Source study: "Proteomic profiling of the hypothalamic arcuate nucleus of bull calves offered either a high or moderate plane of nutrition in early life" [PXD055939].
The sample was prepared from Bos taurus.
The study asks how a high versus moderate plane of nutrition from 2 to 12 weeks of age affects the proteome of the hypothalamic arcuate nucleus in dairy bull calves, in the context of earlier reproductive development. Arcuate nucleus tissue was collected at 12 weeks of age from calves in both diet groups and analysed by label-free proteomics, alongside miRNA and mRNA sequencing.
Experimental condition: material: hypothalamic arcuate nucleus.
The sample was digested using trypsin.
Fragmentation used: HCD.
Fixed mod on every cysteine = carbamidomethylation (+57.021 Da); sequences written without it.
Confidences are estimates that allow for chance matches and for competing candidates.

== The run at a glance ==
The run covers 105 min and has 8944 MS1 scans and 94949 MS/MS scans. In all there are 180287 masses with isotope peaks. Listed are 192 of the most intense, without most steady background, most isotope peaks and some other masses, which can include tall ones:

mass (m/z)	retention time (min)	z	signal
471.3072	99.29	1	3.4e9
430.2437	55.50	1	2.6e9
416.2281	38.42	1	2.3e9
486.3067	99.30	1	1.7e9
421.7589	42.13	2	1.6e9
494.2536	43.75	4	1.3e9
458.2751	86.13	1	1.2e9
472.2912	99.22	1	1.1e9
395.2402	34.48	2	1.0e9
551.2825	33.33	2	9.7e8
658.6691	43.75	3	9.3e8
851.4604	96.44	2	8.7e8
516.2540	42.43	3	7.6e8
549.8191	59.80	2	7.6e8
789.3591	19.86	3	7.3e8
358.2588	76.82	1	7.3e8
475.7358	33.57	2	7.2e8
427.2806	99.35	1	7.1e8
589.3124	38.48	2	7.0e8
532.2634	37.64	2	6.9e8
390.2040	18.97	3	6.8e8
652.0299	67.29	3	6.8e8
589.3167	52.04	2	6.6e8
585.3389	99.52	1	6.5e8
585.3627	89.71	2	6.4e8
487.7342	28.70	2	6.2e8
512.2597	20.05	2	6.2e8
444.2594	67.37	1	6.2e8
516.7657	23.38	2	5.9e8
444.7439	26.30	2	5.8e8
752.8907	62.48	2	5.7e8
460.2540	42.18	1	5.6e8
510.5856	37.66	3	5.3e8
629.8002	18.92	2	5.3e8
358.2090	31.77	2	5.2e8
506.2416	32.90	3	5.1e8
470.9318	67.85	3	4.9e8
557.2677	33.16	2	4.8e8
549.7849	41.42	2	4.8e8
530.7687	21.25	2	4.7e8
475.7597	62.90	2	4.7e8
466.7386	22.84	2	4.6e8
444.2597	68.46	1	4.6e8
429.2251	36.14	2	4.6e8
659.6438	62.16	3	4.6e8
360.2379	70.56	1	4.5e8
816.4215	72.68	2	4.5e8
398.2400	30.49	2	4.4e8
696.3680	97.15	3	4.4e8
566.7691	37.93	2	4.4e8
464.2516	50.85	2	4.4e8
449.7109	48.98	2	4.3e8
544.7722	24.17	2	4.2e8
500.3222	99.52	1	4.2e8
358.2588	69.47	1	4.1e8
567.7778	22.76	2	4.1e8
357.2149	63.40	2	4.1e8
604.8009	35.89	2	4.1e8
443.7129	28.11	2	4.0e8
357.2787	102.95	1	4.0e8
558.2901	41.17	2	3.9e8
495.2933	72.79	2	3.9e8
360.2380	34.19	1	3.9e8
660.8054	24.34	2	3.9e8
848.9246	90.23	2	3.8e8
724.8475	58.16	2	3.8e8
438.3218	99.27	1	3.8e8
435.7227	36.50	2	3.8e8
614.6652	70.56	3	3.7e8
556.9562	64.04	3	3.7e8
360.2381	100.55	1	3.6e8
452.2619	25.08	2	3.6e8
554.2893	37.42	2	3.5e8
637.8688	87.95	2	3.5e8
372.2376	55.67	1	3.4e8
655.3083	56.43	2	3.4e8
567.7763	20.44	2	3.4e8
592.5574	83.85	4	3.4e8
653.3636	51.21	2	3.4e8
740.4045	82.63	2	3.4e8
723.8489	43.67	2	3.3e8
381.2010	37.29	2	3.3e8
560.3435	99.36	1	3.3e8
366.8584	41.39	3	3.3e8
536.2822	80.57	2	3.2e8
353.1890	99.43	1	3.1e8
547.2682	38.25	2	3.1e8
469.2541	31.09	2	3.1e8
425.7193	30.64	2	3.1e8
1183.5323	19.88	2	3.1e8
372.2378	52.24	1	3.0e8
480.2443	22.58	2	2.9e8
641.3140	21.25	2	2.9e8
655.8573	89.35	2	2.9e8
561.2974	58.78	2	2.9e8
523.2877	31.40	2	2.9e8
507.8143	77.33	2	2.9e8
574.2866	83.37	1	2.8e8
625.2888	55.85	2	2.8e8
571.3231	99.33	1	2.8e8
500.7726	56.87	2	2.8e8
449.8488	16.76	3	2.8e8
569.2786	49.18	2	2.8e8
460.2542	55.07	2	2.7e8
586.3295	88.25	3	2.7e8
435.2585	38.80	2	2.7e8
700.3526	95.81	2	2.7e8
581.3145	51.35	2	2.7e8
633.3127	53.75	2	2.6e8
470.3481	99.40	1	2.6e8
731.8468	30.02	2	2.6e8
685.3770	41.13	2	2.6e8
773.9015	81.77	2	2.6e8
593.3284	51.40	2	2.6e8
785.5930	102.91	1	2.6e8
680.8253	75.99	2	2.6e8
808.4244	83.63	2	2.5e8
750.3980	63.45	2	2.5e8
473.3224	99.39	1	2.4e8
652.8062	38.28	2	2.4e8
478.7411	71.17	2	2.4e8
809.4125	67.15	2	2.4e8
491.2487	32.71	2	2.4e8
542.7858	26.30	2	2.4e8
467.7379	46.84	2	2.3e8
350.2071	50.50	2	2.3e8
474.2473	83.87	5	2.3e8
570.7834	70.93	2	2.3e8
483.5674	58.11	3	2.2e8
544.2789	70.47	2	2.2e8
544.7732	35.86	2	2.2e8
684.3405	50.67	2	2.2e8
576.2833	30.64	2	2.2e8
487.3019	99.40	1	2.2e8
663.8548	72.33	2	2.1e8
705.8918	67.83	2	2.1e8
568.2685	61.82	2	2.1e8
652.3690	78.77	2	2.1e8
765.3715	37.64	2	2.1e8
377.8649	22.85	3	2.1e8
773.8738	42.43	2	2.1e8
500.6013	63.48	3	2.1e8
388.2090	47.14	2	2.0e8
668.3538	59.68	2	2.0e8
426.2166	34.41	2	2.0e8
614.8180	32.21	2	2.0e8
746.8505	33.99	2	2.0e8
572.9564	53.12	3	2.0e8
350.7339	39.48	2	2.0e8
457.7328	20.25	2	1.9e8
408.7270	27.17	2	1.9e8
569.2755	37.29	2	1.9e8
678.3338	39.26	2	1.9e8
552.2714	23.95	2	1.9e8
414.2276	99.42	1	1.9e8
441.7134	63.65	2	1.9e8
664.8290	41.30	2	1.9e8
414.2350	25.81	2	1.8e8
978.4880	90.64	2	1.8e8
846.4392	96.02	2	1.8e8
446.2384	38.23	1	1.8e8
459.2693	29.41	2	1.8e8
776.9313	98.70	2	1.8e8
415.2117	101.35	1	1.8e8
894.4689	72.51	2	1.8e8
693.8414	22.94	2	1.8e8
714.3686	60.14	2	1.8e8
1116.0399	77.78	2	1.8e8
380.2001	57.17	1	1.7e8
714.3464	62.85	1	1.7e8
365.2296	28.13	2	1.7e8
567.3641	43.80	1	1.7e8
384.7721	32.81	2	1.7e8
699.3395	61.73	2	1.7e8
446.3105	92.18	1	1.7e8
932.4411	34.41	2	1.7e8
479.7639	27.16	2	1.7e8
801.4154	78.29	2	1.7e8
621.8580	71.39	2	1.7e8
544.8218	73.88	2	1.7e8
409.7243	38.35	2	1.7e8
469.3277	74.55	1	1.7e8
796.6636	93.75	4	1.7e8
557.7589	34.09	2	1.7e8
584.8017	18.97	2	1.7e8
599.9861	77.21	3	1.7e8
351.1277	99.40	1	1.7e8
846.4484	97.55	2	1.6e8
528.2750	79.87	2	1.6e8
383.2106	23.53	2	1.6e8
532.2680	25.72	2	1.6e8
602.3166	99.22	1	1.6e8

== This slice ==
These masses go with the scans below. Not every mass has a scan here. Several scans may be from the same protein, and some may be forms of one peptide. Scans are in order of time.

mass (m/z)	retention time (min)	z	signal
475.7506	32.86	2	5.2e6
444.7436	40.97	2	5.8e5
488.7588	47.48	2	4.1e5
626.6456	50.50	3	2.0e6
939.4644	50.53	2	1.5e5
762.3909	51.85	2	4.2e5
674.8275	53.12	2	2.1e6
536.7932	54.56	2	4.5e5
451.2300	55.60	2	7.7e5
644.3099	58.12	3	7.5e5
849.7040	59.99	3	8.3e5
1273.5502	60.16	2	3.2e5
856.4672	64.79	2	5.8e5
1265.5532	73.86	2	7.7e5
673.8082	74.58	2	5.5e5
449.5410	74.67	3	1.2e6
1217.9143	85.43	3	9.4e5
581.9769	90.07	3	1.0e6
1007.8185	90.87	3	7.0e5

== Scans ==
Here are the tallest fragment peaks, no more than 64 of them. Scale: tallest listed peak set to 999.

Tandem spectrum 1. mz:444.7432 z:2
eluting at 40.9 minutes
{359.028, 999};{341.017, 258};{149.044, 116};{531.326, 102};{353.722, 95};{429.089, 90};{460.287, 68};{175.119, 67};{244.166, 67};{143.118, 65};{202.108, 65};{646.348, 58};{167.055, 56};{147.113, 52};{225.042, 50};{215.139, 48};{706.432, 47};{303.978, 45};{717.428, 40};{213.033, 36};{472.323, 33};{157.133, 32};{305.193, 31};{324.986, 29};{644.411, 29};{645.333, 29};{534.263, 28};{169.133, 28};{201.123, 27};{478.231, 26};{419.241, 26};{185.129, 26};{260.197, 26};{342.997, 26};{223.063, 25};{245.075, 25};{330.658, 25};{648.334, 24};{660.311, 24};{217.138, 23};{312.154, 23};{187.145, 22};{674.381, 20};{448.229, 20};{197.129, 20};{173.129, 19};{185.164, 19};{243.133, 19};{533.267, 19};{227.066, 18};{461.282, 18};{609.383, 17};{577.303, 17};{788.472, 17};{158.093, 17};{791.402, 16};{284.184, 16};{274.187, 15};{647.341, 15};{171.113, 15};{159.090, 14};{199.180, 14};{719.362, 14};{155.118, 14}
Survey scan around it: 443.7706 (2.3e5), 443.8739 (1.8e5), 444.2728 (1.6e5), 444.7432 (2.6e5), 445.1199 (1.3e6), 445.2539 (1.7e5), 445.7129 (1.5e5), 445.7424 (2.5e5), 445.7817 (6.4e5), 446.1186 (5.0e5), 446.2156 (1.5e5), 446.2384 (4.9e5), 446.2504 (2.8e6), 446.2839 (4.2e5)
Peptide matches:
  EDIASVVR (fairly high, 90%)
Peak annotations: y1-17 158.093, y1 175.119, b2-18 227.066, b2 245.075, y2 274.187, y4 460.287, y5 531.326, y6 644.411

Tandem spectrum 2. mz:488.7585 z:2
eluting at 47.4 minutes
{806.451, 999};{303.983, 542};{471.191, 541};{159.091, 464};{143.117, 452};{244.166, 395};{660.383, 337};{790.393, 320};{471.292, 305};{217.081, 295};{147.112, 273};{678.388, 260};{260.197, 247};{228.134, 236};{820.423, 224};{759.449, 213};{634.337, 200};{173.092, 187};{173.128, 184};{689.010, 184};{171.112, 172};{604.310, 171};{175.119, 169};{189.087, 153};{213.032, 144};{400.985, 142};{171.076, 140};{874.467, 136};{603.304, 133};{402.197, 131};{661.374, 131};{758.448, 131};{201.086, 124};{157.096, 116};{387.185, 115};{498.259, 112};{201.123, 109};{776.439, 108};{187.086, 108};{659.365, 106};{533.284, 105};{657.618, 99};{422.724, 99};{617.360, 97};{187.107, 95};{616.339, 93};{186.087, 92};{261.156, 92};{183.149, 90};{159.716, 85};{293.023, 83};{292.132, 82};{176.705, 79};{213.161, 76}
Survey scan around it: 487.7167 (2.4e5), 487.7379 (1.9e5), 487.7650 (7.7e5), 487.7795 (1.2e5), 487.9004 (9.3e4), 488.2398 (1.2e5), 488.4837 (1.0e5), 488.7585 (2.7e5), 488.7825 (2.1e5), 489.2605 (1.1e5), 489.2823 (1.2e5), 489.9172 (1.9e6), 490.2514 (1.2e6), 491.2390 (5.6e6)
Peptide matches:
  GVWTTGDIK (high, 99%)
Peak annotations: y1 147.112, b2 157.096, Imm-W 159.091, y2 260.197, y7-17^2 402.197, y5 533.284, y6-18 616.339, y6 634.337, y7 820.423

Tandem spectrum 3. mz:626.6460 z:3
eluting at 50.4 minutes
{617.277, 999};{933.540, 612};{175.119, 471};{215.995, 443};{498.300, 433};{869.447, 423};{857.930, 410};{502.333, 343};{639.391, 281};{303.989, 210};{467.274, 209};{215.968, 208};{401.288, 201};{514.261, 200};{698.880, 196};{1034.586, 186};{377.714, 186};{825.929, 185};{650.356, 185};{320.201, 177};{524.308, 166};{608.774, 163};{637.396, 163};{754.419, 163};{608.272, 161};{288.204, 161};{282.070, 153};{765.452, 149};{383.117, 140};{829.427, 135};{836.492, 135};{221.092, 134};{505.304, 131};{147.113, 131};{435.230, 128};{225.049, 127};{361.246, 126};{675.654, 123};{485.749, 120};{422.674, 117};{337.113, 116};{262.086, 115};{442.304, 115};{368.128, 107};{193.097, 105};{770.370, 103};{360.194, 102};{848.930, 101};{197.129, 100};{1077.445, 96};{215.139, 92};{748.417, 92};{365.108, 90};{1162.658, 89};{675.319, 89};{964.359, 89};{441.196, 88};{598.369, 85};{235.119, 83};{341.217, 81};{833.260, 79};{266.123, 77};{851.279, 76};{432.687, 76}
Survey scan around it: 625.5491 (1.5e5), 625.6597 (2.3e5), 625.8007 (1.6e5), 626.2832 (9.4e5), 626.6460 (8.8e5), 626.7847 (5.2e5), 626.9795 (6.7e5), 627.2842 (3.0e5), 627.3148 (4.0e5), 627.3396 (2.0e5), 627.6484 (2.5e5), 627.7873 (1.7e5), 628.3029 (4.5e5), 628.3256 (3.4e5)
Peptide matches:
  YGM(+15.99)NPHQTPAQLYTLK (high, 99%)
Peak annotations: y1 147.113, a2 193.097, b2 221.092, y3 361.246, b3 368.128, b7^2 422.674, y8^2 467.274, y4 524.308, y5 637.396, y11^2 650.356, y12^2 698.880, y6-17 748.417, y6 765.452, y15-64^2 825.929, y14^2 829.427, y7 836.492, y15-18^2 848.930, y15^2 857.930, y8 933.540, y9 1034.586, y10 1162.658

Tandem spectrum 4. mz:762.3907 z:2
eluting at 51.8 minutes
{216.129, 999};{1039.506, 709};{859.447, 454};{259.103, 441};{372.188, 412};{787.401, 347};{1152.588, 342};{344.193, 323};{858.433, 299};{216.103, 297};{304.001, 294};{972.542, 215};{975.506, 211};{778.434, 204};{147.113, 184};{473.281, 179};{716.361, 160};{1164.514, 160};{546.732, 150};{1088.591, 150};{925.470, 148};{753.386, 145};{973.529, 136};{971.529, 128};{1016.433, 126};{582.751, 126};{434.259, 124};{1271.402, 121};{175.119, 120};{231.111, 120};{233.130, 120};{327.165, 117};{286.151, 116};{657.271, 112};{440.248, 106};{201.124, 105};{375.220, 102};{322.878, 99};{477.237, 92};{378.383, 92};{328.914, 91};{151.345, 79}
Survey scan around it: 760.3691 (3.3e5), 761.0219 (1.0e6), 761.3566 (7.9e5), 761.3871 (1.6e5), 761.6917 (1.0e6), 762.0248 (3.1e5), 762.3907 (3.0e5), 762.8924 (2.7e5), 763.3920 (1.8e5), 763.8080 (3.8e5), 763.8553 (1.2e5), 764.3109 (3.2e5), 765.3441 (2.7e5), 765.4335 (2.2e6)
Peptide matches:
  SGNIINM(+15.99)SSVASSIK (high, 99%)
Peak annotations: y1 147.113, a3 231.111, b3 259.103, a4 344.193, b4 372.188, y4 434.259, precursor-18^2 753.386, y8 778.434, y9 925.470, y10-64 975.506, y10 1039.506, y11-64 1088.591, y11 1152.588

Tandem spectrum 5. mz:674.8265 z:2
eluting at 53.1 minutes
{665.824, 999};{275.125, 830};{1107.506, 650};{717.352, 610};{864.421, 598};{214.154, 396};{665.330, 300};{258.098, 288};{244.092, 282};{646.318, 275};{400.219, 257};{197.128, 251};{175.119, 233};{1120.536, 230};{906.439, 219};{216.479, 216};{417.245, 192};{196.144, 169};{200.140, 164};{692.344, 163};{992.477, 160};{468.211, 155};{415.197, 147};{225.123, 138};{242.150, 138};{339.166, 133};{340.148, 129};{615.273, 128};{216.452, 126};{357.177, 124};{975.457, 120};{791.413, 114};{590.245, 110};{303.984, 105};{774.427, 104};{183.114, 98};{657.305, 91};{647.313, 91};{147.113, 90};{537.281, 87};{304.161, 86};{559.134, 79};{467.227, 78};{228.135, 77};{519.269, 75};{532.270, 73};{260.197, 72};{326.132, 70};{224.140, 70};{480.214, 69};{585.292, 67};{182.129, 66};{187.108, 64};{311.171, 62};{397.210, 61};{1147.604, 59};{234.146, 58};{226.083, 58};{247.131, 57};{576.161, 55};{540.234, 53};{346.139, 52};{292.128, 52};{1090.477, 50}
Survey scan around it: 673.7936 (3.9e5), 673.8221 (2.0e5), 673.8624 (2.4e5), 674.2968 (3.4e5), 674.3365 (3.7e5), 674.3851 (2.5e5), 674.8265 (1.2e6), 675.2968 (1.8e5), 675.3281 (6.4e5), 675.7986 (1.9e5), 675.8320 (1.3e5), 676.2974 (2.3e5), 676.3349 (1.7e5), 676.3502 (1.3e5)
Peptide matches:
  QIDQFANDIER (high, 99%)
Peak annotations: y1 175.119, a2 214.154, b2-18 224.140, b2-17 225.123, b2 242.150, internal-DQ 244.092, y2 304.161, b3-18 339.166, b3-17 340.148, b3 357.177, y3-17 400.219, y3 417.245, b4-18 467.227, b4-17 468.211, y4 532.270, b5-17 615.273, y5 646.318, precursor-18^2 665.824, y6 717.352, y7 864.421, y8-17 975.457, y8 992.477, y9-17 1090.477, y9 1107.506
Apparently also in the isolation window: QVDVDVSEELSK/2 at m/z 674.33, with y1 147.113, b2 228.135, y2 234.146, y6 692.344, y7 791.413, y8 906.439, y10 1120.536

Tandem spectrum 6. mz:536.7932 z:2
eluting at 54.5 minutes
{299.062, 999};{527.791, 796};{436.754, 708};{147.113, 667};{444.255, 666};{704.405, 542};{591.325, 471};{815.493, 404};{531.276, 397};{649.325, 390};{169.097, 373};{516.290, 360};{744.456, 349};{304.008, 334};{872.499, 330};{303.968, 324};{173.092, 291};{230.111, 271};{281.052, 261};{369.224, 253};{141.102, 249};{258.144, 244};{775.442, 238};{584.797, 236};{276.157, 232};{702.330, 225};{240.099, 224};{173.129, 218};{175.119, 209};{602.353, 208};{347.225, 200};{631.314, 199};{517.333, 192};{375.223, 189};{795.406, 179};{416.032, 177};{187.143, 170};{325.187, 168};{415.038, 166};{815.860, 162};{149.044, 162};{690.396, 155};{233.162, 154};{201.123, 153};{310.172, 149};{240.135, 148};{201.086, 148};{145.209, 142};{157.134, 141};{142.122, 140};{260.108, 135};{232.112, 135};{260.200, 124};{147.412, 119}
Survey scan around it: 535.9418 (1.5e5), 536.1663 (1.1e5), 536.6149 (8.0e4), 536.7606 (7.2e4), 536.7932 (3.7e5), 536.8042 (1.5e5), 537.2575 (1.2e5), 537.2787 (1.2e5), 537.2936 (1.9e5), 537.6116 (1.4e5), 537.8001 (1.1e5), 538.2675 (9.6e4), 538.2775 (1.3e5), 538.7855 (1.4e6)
Peptide matches:
  AEPAIFPATR (high, 99%)
Peak annotations: a2 173.092, y1 175.119, b2 201.086, y8^2 436.754, y4 444.255, precursor-18^2 527.791, y5 591.325, y6 704.405, y7 775.442, y8 872.499

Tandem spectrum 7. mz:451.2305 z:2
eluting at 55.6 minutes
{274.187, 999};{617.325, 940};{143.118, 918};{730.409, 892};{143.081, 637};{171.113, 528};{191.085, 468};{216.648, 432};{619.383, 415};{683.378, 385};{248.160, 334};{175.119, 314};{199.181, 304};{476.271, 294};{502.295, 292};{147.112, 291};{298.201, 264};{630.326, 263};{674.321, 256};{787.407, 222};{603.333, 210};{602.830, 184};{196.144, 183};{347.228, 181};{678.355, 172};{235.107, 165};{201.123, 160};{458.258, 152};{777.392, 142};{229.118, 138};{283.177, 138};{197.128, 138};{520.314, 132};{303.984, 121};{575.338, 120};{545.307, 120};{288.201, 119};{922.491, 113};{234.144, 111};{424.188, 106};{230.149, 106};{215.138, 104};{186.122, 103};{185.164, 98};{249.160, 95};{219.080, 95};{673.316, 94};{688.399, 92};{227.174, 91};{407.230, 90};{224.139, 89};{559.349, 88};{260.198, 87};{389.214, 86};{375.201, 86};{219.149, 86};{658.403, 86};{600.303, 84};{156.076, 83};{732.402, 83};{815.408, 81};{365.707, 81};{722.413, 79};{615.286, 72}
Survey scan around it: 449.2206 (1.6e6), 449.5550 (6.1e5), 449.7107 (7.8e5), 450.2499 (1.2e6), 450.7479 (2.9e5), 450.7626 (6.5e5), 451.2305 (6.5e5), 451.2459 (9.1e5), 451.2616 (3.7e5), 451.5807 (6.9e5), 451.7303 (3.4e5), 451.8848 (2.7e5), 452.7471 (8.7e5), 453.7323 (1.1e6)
Peptide matches:
  SMYLM(+15.99)IK (fairly high, 90%)
Peak annotations: y1 147.112, a2 191.085, b2 219.080, y2 260.198, y3 407.230, y4 520.314, y5-64 619.383, y5 683.378

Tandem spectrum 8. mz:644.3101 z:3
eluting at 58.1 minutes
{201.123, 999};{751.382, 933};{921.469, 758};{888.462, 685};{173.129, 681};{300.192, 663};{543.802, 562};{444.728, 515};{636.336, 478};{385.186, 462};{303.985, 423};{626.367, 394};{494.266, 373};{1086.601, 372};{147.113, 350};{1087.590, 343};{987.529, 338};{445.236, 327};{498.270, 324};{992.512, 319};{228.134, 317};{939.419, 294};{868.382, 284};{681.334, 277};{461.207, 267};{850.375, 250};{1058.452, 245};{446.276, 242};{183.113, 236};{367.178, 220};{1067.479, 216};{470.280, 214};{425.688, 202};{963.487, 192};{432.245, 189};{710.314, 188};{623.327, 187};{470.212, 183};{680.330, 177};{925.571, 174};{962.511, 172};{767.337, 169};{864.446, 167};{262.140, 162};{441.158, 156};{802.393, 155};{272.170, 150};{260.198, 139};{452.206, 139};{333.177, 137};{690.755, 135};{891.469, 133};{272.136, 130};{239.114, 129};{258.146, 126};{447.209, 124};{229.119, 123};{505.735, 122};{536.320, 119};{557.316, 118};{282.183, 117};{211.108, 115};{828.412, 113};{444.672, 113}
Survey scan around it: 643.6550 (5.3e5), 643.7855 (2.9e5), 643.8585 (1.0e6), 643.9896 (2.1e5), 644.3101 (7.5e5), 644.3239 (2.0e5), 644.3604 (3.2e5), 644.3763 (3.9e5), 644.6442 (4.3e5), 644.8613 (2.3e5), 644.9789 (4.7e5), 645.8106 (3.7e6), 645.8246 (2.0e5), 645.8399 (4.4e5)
Peptide matches:
  DRPPEDGTAAGLDGFAVDK (high, 99%)
Peak annotations: y1 147.113, y2 262.140, b2 272.136, y7-18^2 367.178, b8-18^2 425.688, y4 432.245, b9-18^2 461.207, b9^2 470.212, b10^2 505.735, y6 636.336, b6 710.314, b7 767.337, b8-18 850.375, y8 864.446, b8 868.382, y9 921.469, b9 939.419, y10 992.512, b11 1067.479

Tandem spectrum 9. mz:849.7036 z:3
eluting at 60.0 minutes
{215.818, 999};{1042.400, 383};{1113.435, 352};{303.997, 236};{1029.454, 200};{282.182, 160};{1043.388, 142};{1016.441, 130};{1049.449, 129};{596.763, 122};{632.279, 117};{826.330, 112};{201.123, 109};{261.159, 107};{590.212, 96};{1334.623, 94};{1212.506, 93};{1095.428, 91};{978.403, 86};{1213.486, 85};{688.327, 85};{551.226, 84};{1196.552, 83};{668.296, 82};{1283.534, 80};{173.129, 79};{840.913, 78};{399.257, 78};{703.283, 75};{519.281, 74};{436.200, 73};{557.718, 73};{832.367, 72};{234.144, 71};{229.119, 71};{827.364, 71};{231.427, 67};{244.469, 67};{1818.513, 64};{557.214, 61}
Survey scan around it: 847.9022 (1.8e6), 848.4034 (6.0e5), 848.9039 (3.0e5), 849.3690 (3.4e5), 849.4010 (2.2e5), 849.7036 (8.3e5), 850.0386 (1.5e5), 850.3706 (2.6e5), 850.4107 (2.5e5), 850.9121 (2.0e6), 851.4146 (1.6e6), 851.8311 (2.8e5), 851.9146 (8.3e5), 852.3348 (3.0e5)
Peptide matches:
  VTVVCEPEDYAAVASEM(+15.99)QDSDSK isolated at M+1 (high, 99%)
Peak annotations: a2 173.129, b2 201.123, y2 234.144, b3-18 282.182, b4 399.257, y4 436.200, y5 551.226, y10^2 557.214, y10^2 13C 557.718, b6 688.327, y7 826.330, y9-64 978.403, b9 1029.454, y9 1042.400, y10-18 1095.428, y10 1113.435, y11 1212.506, y12 1283.534

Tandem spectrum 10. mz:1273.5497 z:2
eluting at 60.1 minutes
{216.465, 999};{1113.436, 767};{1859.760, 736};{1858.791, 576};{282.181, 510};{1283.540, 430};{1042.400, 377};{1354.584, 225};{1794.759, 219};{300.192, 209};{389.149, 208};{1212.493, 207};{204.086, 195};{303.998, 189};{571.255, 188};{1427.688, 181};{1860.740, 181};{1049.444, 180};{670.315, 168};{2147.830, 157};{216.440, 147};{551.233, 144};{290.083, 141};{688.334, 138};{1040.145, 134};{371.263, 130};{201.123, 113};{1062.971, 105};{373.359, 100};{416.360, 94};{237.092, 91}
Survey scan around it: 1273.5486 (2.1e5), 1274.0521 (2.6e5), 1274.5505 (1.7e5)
Peptide matches:
  VTVVCEPEDYAAVASEM(+15.99)QDSDSK (fairly high, 90%)
Peak annotations: b2 201.123, b3-18 282.181, internal-CE 290.083, b3 300.192, internal-VCE 389.149, y5 551.233, b6-18 670.315, b6 688.334, y9 1042.400, y10-64 1049.444, y10 1113.436, y11 1212.493, y12 1283.540, y13 1354.584, y17-64 1794.759, y17 1858.791, y19 2147.830

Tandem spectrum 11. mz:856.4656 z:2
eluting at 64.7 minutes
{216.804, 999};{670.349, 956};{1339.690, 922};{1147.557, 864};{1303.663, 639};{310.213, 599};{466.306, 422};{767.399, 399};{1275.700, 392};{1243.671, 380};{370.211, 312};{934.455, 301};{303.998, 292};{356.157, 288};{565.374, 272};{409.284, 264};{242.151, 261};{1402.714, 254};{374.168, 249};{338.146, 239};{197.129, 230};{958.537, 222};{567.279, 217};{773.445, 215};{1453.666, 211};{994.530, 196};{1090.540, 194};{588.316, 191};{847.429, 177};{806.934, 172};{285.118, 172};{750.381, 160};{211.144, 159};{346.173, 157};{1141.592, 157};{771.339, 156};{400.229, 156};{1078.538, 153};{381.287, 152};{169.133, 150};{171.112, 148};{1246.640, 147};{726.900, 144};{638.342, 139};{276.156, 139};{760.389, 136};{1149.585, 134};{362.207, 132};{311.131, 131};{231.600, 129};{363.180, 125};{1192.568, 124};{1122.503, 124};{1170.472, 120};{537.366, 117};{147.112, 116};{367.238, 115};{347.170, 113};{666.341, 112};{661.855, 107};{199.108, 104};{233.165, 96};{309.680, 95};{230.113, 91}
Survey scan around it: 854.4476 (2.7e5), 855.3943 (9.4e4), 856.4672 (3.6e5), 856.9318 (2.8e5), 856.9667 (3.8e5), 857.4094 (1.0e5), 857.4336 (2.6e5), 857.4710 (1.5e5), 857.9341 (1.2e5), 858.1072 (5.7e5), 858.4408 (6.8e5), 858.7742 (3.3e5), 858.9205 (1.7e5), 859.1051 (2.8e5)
Peptide matches:
  VPIVGVGGVSSGQDALEK (high, 99%)
Peak annotations: y1 147.112, a2 169.133, b2 197.129, y2 276.156, b3 310.213, internal-PIVG 367.238, a4 381.287, b4 409.284, b5 466.306, b6 565.374, y7 760.389, y17^2 806.934, y8 847.429, y9 934.455, y11 1090.540, y12 1147.557, y13 1246.640, y14 1303.663, y15 1402.714

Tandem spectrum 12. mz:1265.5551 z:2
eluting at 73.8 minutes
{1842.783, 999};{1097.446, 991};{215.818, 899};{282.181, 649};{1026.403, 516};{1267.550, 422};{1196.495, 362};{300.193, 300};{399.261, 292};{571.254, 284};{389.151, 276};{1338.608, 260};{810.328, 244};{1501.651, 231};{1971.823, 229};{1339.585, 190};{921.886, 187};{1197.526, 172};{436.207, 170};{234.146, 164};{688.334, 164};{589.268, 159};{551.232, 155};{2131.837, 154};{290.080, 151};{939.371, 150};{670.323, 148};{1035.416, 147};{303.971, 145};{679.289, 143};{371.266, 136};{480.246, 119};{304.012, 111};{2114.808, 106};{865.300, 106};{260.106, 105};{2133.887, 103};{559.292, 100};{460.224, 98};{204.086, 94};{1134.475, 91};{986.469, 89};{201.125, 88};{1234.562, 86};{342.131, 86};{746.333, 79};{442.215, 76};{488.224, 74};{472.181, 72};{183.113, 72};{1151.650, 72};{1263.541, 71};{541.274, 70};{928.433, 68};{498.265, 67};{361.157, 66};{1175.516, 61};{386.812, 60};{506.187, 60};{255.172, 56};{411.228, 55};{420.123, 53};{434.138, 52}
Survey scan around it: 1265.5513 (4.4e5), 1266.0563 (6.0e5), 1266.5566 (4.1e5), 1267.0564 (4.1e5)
Compared with scan 10, this peptide measures about 15.99 Da lighter. The peaks in common include scan 10's b2, b3, b6 and y5. Shifted by that mass: that scan's y9 to 1026.403, y10 to 1097.446, y11 to 1196.495, y12 to 1267.550, y13 to 1338.608.
Peptide matches:
  VTVVCEPEDYAAVASEMQDSDSK (high, 99%)
Peak annotations: b2-18 183.113, b2 201.125, y2 234.146, internal-VC 260.106, b3-18 282.181, internal-CE 290.080, b3 300.193, internal-PED 342.131, a4 371.266, internal-VCE 389.151, b4 399.261, y4 436.207, internal-TVVC 460.224, b5-18 541.274, y5 551.232, b5 559.292, b6-18 670.323, y6 679.289, b6 688.334, y7 810.328, y17^2 921.886, y8 939.371, y9 1026.403, y10 1097.446, y11 1196.495, b11 1263.541, y12 1267.550, y13 1338.608, y14 1501.651, y17 1842.783, y18 1971.823, y19-17 2114.808, y19 2131.837

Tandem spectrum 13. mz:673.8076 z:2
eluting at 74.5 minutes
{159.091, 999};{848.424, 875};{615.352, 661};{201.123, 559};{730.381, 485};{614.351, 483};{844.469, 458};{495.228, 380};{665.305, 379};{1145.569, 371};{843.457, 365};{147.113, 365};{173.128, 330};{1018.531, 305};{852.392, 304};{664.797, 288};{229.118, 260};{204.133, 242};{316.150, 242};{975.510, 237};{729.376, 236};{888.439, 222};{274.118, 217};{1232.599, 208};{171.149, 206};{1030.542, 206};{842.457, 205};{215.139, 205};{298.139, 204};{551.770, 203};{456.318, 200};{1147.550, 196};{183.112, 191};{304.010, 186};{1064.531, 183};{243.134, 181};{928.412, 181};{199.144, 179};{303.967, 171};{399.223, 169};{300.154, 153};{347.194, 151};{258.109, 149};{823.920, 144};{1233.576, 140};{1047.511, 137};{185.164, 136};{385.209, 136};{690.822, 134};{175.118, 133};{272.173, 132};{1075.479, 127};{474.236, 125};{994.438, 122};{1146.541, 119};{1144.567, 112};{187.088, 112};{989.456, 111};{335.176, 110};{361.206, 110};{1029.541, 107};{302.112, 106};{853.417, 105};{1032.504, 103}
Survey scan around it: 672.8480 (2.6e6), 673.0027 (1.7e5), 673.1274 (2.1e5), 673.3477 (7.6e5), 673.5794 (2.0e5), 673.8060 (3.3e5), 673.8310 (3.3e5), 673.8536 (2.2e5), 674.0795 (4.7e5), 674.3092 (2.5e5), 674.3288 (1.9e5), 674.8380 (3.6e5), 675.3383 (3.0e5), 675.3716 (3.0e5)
Peptide matches:
  EDLHDMLASMGK (high, 99%)
Peak annotations: y1 147.113, y2 204.133, y3 335.176, b4 495.228, y10^2 551.770, precursor-18^2 664.797, precursor-17^2 665.305, y8 852.392, y9 989.456, b9-18 994.438

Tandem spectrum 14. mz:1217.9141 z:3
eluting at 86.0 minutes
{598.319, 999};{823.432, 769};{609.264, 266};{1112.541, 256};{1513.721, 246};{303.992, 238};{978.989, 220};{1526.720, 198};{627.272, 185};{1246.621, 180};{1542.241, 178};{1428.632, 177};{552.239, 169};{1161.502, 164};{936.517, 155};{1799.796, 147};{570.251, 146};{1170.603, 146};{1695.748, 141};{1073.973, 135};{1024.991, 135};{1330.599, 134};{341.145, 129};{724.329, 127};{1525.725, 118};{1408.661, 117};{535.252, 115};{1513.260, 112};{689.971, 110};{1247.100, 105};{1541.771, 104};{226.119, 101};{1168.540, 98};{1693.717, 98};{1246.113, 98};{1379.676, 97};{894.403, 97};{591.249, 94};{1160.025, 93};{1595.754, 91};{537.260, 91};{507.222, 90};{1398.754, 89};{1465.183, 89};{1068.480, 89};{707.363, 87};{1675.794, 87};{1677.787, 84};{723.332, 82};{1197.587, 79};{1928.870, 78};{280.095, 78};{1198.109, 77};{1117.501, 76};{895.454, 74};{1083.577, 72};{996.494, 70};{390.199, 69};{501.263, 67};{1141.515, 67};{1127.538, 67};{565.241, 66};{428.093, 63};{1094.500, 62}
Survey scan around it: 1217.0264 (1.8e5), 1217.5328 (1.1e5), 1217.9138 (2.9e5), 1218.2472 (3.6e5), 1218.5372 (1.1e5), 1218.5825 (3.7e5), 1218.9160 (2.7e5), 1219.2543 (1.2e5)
Peptide matches:
  TGDAGPAGPP(+15.99)GP(+15.99)PGPP(+15.99)GPP(+15.99)GPPSGGYDLSFLPQPPQEK (very low, 20%)
  TGDAGPAGPP(+15.99)GPP(+15.99)GPP(+15.99)GP(+15.99)PGPPSGGYDLSFLPQPPQEK (very low, 20%)
Peak annotations (best match): internal-PQ 226.119, internal-DAGP 341.145, y4 501.263, internal-PP(+15.99)GP(+15.99)PG 535.252, b7-18 552.239, b7 570.251, y5 598.319, b8-18 609.264, b8 627.272, b9 724.329, y7 823.432, b11 894.403, y8 936.517, y18^2 978.989, y9 1083.577, y21^2 1112.541, b14 1161.502, y10 1170.603, y23^2 1197.587, y24^2 1246.113, y24^2 13C 1246.621, y27^2 1379.676, y12 1398.754, b17 1428.632, y30^2 1513.260, y31^2 1541.771, b20 1695.748

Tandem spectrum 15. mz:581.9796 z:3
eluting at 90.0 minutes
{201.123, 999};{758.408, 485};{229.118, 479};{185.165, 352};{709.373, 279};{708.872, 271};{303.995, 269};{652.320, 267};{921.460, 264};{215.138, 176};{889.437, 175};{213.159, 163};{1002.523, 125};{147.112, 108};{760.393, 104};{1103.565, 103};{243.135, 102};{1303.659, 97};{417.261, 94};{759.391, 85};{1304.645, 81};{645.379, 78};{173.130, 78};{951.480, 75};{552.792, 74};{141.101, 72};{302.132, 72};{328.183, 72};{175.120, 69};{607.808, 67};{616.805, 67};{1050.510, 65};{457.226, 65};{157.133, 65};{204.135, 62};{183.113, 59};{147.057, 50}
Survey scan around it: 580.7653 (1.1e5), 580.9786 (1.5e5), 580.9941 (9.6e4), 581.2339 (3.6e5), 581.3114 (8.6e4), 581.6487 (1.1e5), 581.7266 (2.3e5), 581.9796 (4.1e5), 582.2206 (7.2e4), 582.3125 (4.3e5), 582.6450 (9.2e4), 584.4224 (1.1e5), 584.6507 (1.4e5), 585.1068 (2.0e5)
Peptide matches:
  DIVIAETLEDLDRNK (fairly high, 90%)
Peak annotations: y1 147.112, internal-IV-28 185.165, a2 201.123, internal-IV 213.159, internal-TL 215.138, b2 229.118, internal-LE 243.135, internal-AET 302.132, b3 328.183, y3 417.261, y10-18^2 607.808, y10^2 616.805, y5 645.379, y11^2 652.320, y12^2 708.872, y12^2 13C 709.373, y13^2 758.408, y6 760.393, y7 889.437, y8 1002.523, y9 1103.565, y11 1303.659

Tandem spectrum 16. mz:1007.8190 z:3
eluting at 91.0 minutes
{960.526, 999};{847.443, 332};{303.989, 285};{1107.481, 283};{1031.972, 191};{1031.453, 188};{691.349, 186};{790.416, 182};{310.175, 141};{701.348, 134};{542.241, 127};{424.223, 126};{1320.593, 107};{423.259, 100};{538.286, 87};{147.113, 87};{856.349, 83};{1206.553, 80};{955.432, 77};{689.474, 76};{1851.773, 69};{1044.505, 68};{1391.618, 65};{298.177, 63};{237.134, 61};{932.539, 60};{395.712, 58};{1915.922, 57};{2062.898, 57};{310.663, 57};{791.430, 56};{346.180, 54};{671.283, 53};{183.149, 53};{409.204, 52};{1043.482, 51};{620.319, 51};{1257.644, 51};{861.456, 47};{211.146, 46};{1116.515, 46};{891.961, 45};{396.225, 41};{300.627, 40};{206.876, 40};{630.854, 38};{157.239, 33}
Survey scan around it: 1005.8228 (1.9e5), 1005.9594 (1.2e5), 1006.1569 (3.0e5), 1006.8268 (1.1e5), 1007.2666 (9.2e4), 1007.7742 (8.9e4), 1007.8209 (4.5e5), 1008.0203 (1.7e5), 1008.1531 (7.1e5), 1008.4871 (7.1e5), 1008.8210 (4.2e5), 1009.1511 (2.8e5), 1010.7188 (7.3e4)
Peptide matches:
  HVSPAGAAVGIPLSEDEANVCM(+15.99)VYDLYK (high, 99%)
Peak annotations: y1 147.113, internal-IP-28 183.149, internal-IP 211.146, b2 237.134, internal-PLS 298.177, y2 310.175, b7^2 310.663, b8^2 346.180, b9^2 395.712, y3 423.259, b10^2 424.223, y4 538.286, internal-PLSED 542.241, b7 620.319, internal-PLSEDE 671.283, b8 691.349, y5 701.348, b9 790.416, b10 847.443, b11 960.526, y17^2 1031.453, y8-64 1043.482, y8 1107.481, y19^2 1116.515, y9 1206.553, y10 1320.593, y11 1391.618, y15 1851.773

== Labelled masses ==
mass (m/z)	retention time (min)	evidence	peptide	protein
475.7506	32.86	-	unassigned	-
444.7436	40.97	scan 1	EDIASVVR	DHODH
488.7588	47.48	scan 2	GVWTTGDIK	KATNB1
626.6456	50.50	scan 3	YGM(+15.99)NPHQTPAQLYTLK	ATIC
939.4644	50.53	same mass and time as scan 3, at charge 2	YGM(+15.99)NPHQTPAQLYTLK	ATIC
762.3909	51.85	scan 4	SGNIINM(+15.99)SSVASSIK	BDH2
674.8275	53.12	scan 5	QIDQFANDIER	BDH2
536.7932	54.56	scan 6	AEPAIFPATR	KATNB1
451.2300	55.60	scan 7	SMYLM(+15.99)IK	BDH2
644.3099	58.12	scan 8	DRPPEDGTAAGLDGFAVDK	CMTM5
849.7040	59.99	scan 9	VTVVCEPEDYAAVASEM(+15.99)QDSDSK isolated at M+1	ATIC
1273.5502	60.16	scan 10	VTVVCEPEDYAAVASEM(+15.99)QDSDSK	ATIC
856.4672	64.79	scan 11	VPIVGVGGVSSGQDALEK	DHODH
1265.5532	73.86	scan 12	VTVVCEPEDYAAVASEMQDSDSK	ATIC
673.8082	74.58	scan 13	EDLHDMLASMGK	a variant or close relative of MYL9
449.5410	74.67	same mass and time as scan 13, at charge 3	EDLHDMLASMGK	a variant or close relative of MYL9
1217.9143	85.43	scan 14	TGDAGPAGPP(+15.99)GP(+15.99)PGPP(+15.99)GPP(+15.99)GPPSGGYDLSFLPQPPQEK (only a guess)	COL1A1, if the peptide is right
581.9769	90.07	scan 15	DIVIAETLEDLDRNK	RCN3
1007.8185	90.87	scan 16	HVSPAGAAVGIPLSEDEANVCM(+15.99)VYDLYK	ATIC

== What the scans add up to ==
- Scans 1 and 11: 2 peptides of Dihydroorotate dehydrogenase (quinone), mitochondrial (DHODH, Q5E9W3). These scans cover residues 265-272 and 327-344 of its 395 residues.
- Scans 2 and 6: 2 peptides of Katanin p80 WD40 repeat-containing subunit B1 (KATNB1, A0A3Q1LYK8). These scans cover residues 484-493 and 548-556 of its 689 residues.
- Scans 3, 9, 10, 12 and 16: 3 peptides of Bifunctional purine biosynthesis protein ATIC (ATIC, Q0VCK0). These scans cover residues 142-164, 208-223 and 267-294 of its 592 residues.
- Scans 4, 5 and 7: 3 peptides of Dehydrogenase/reductase SDR family member 6 (BDH2, Q3T046). These scans cover residues 64-74, 108-114 and 125-139 of its 245 residues.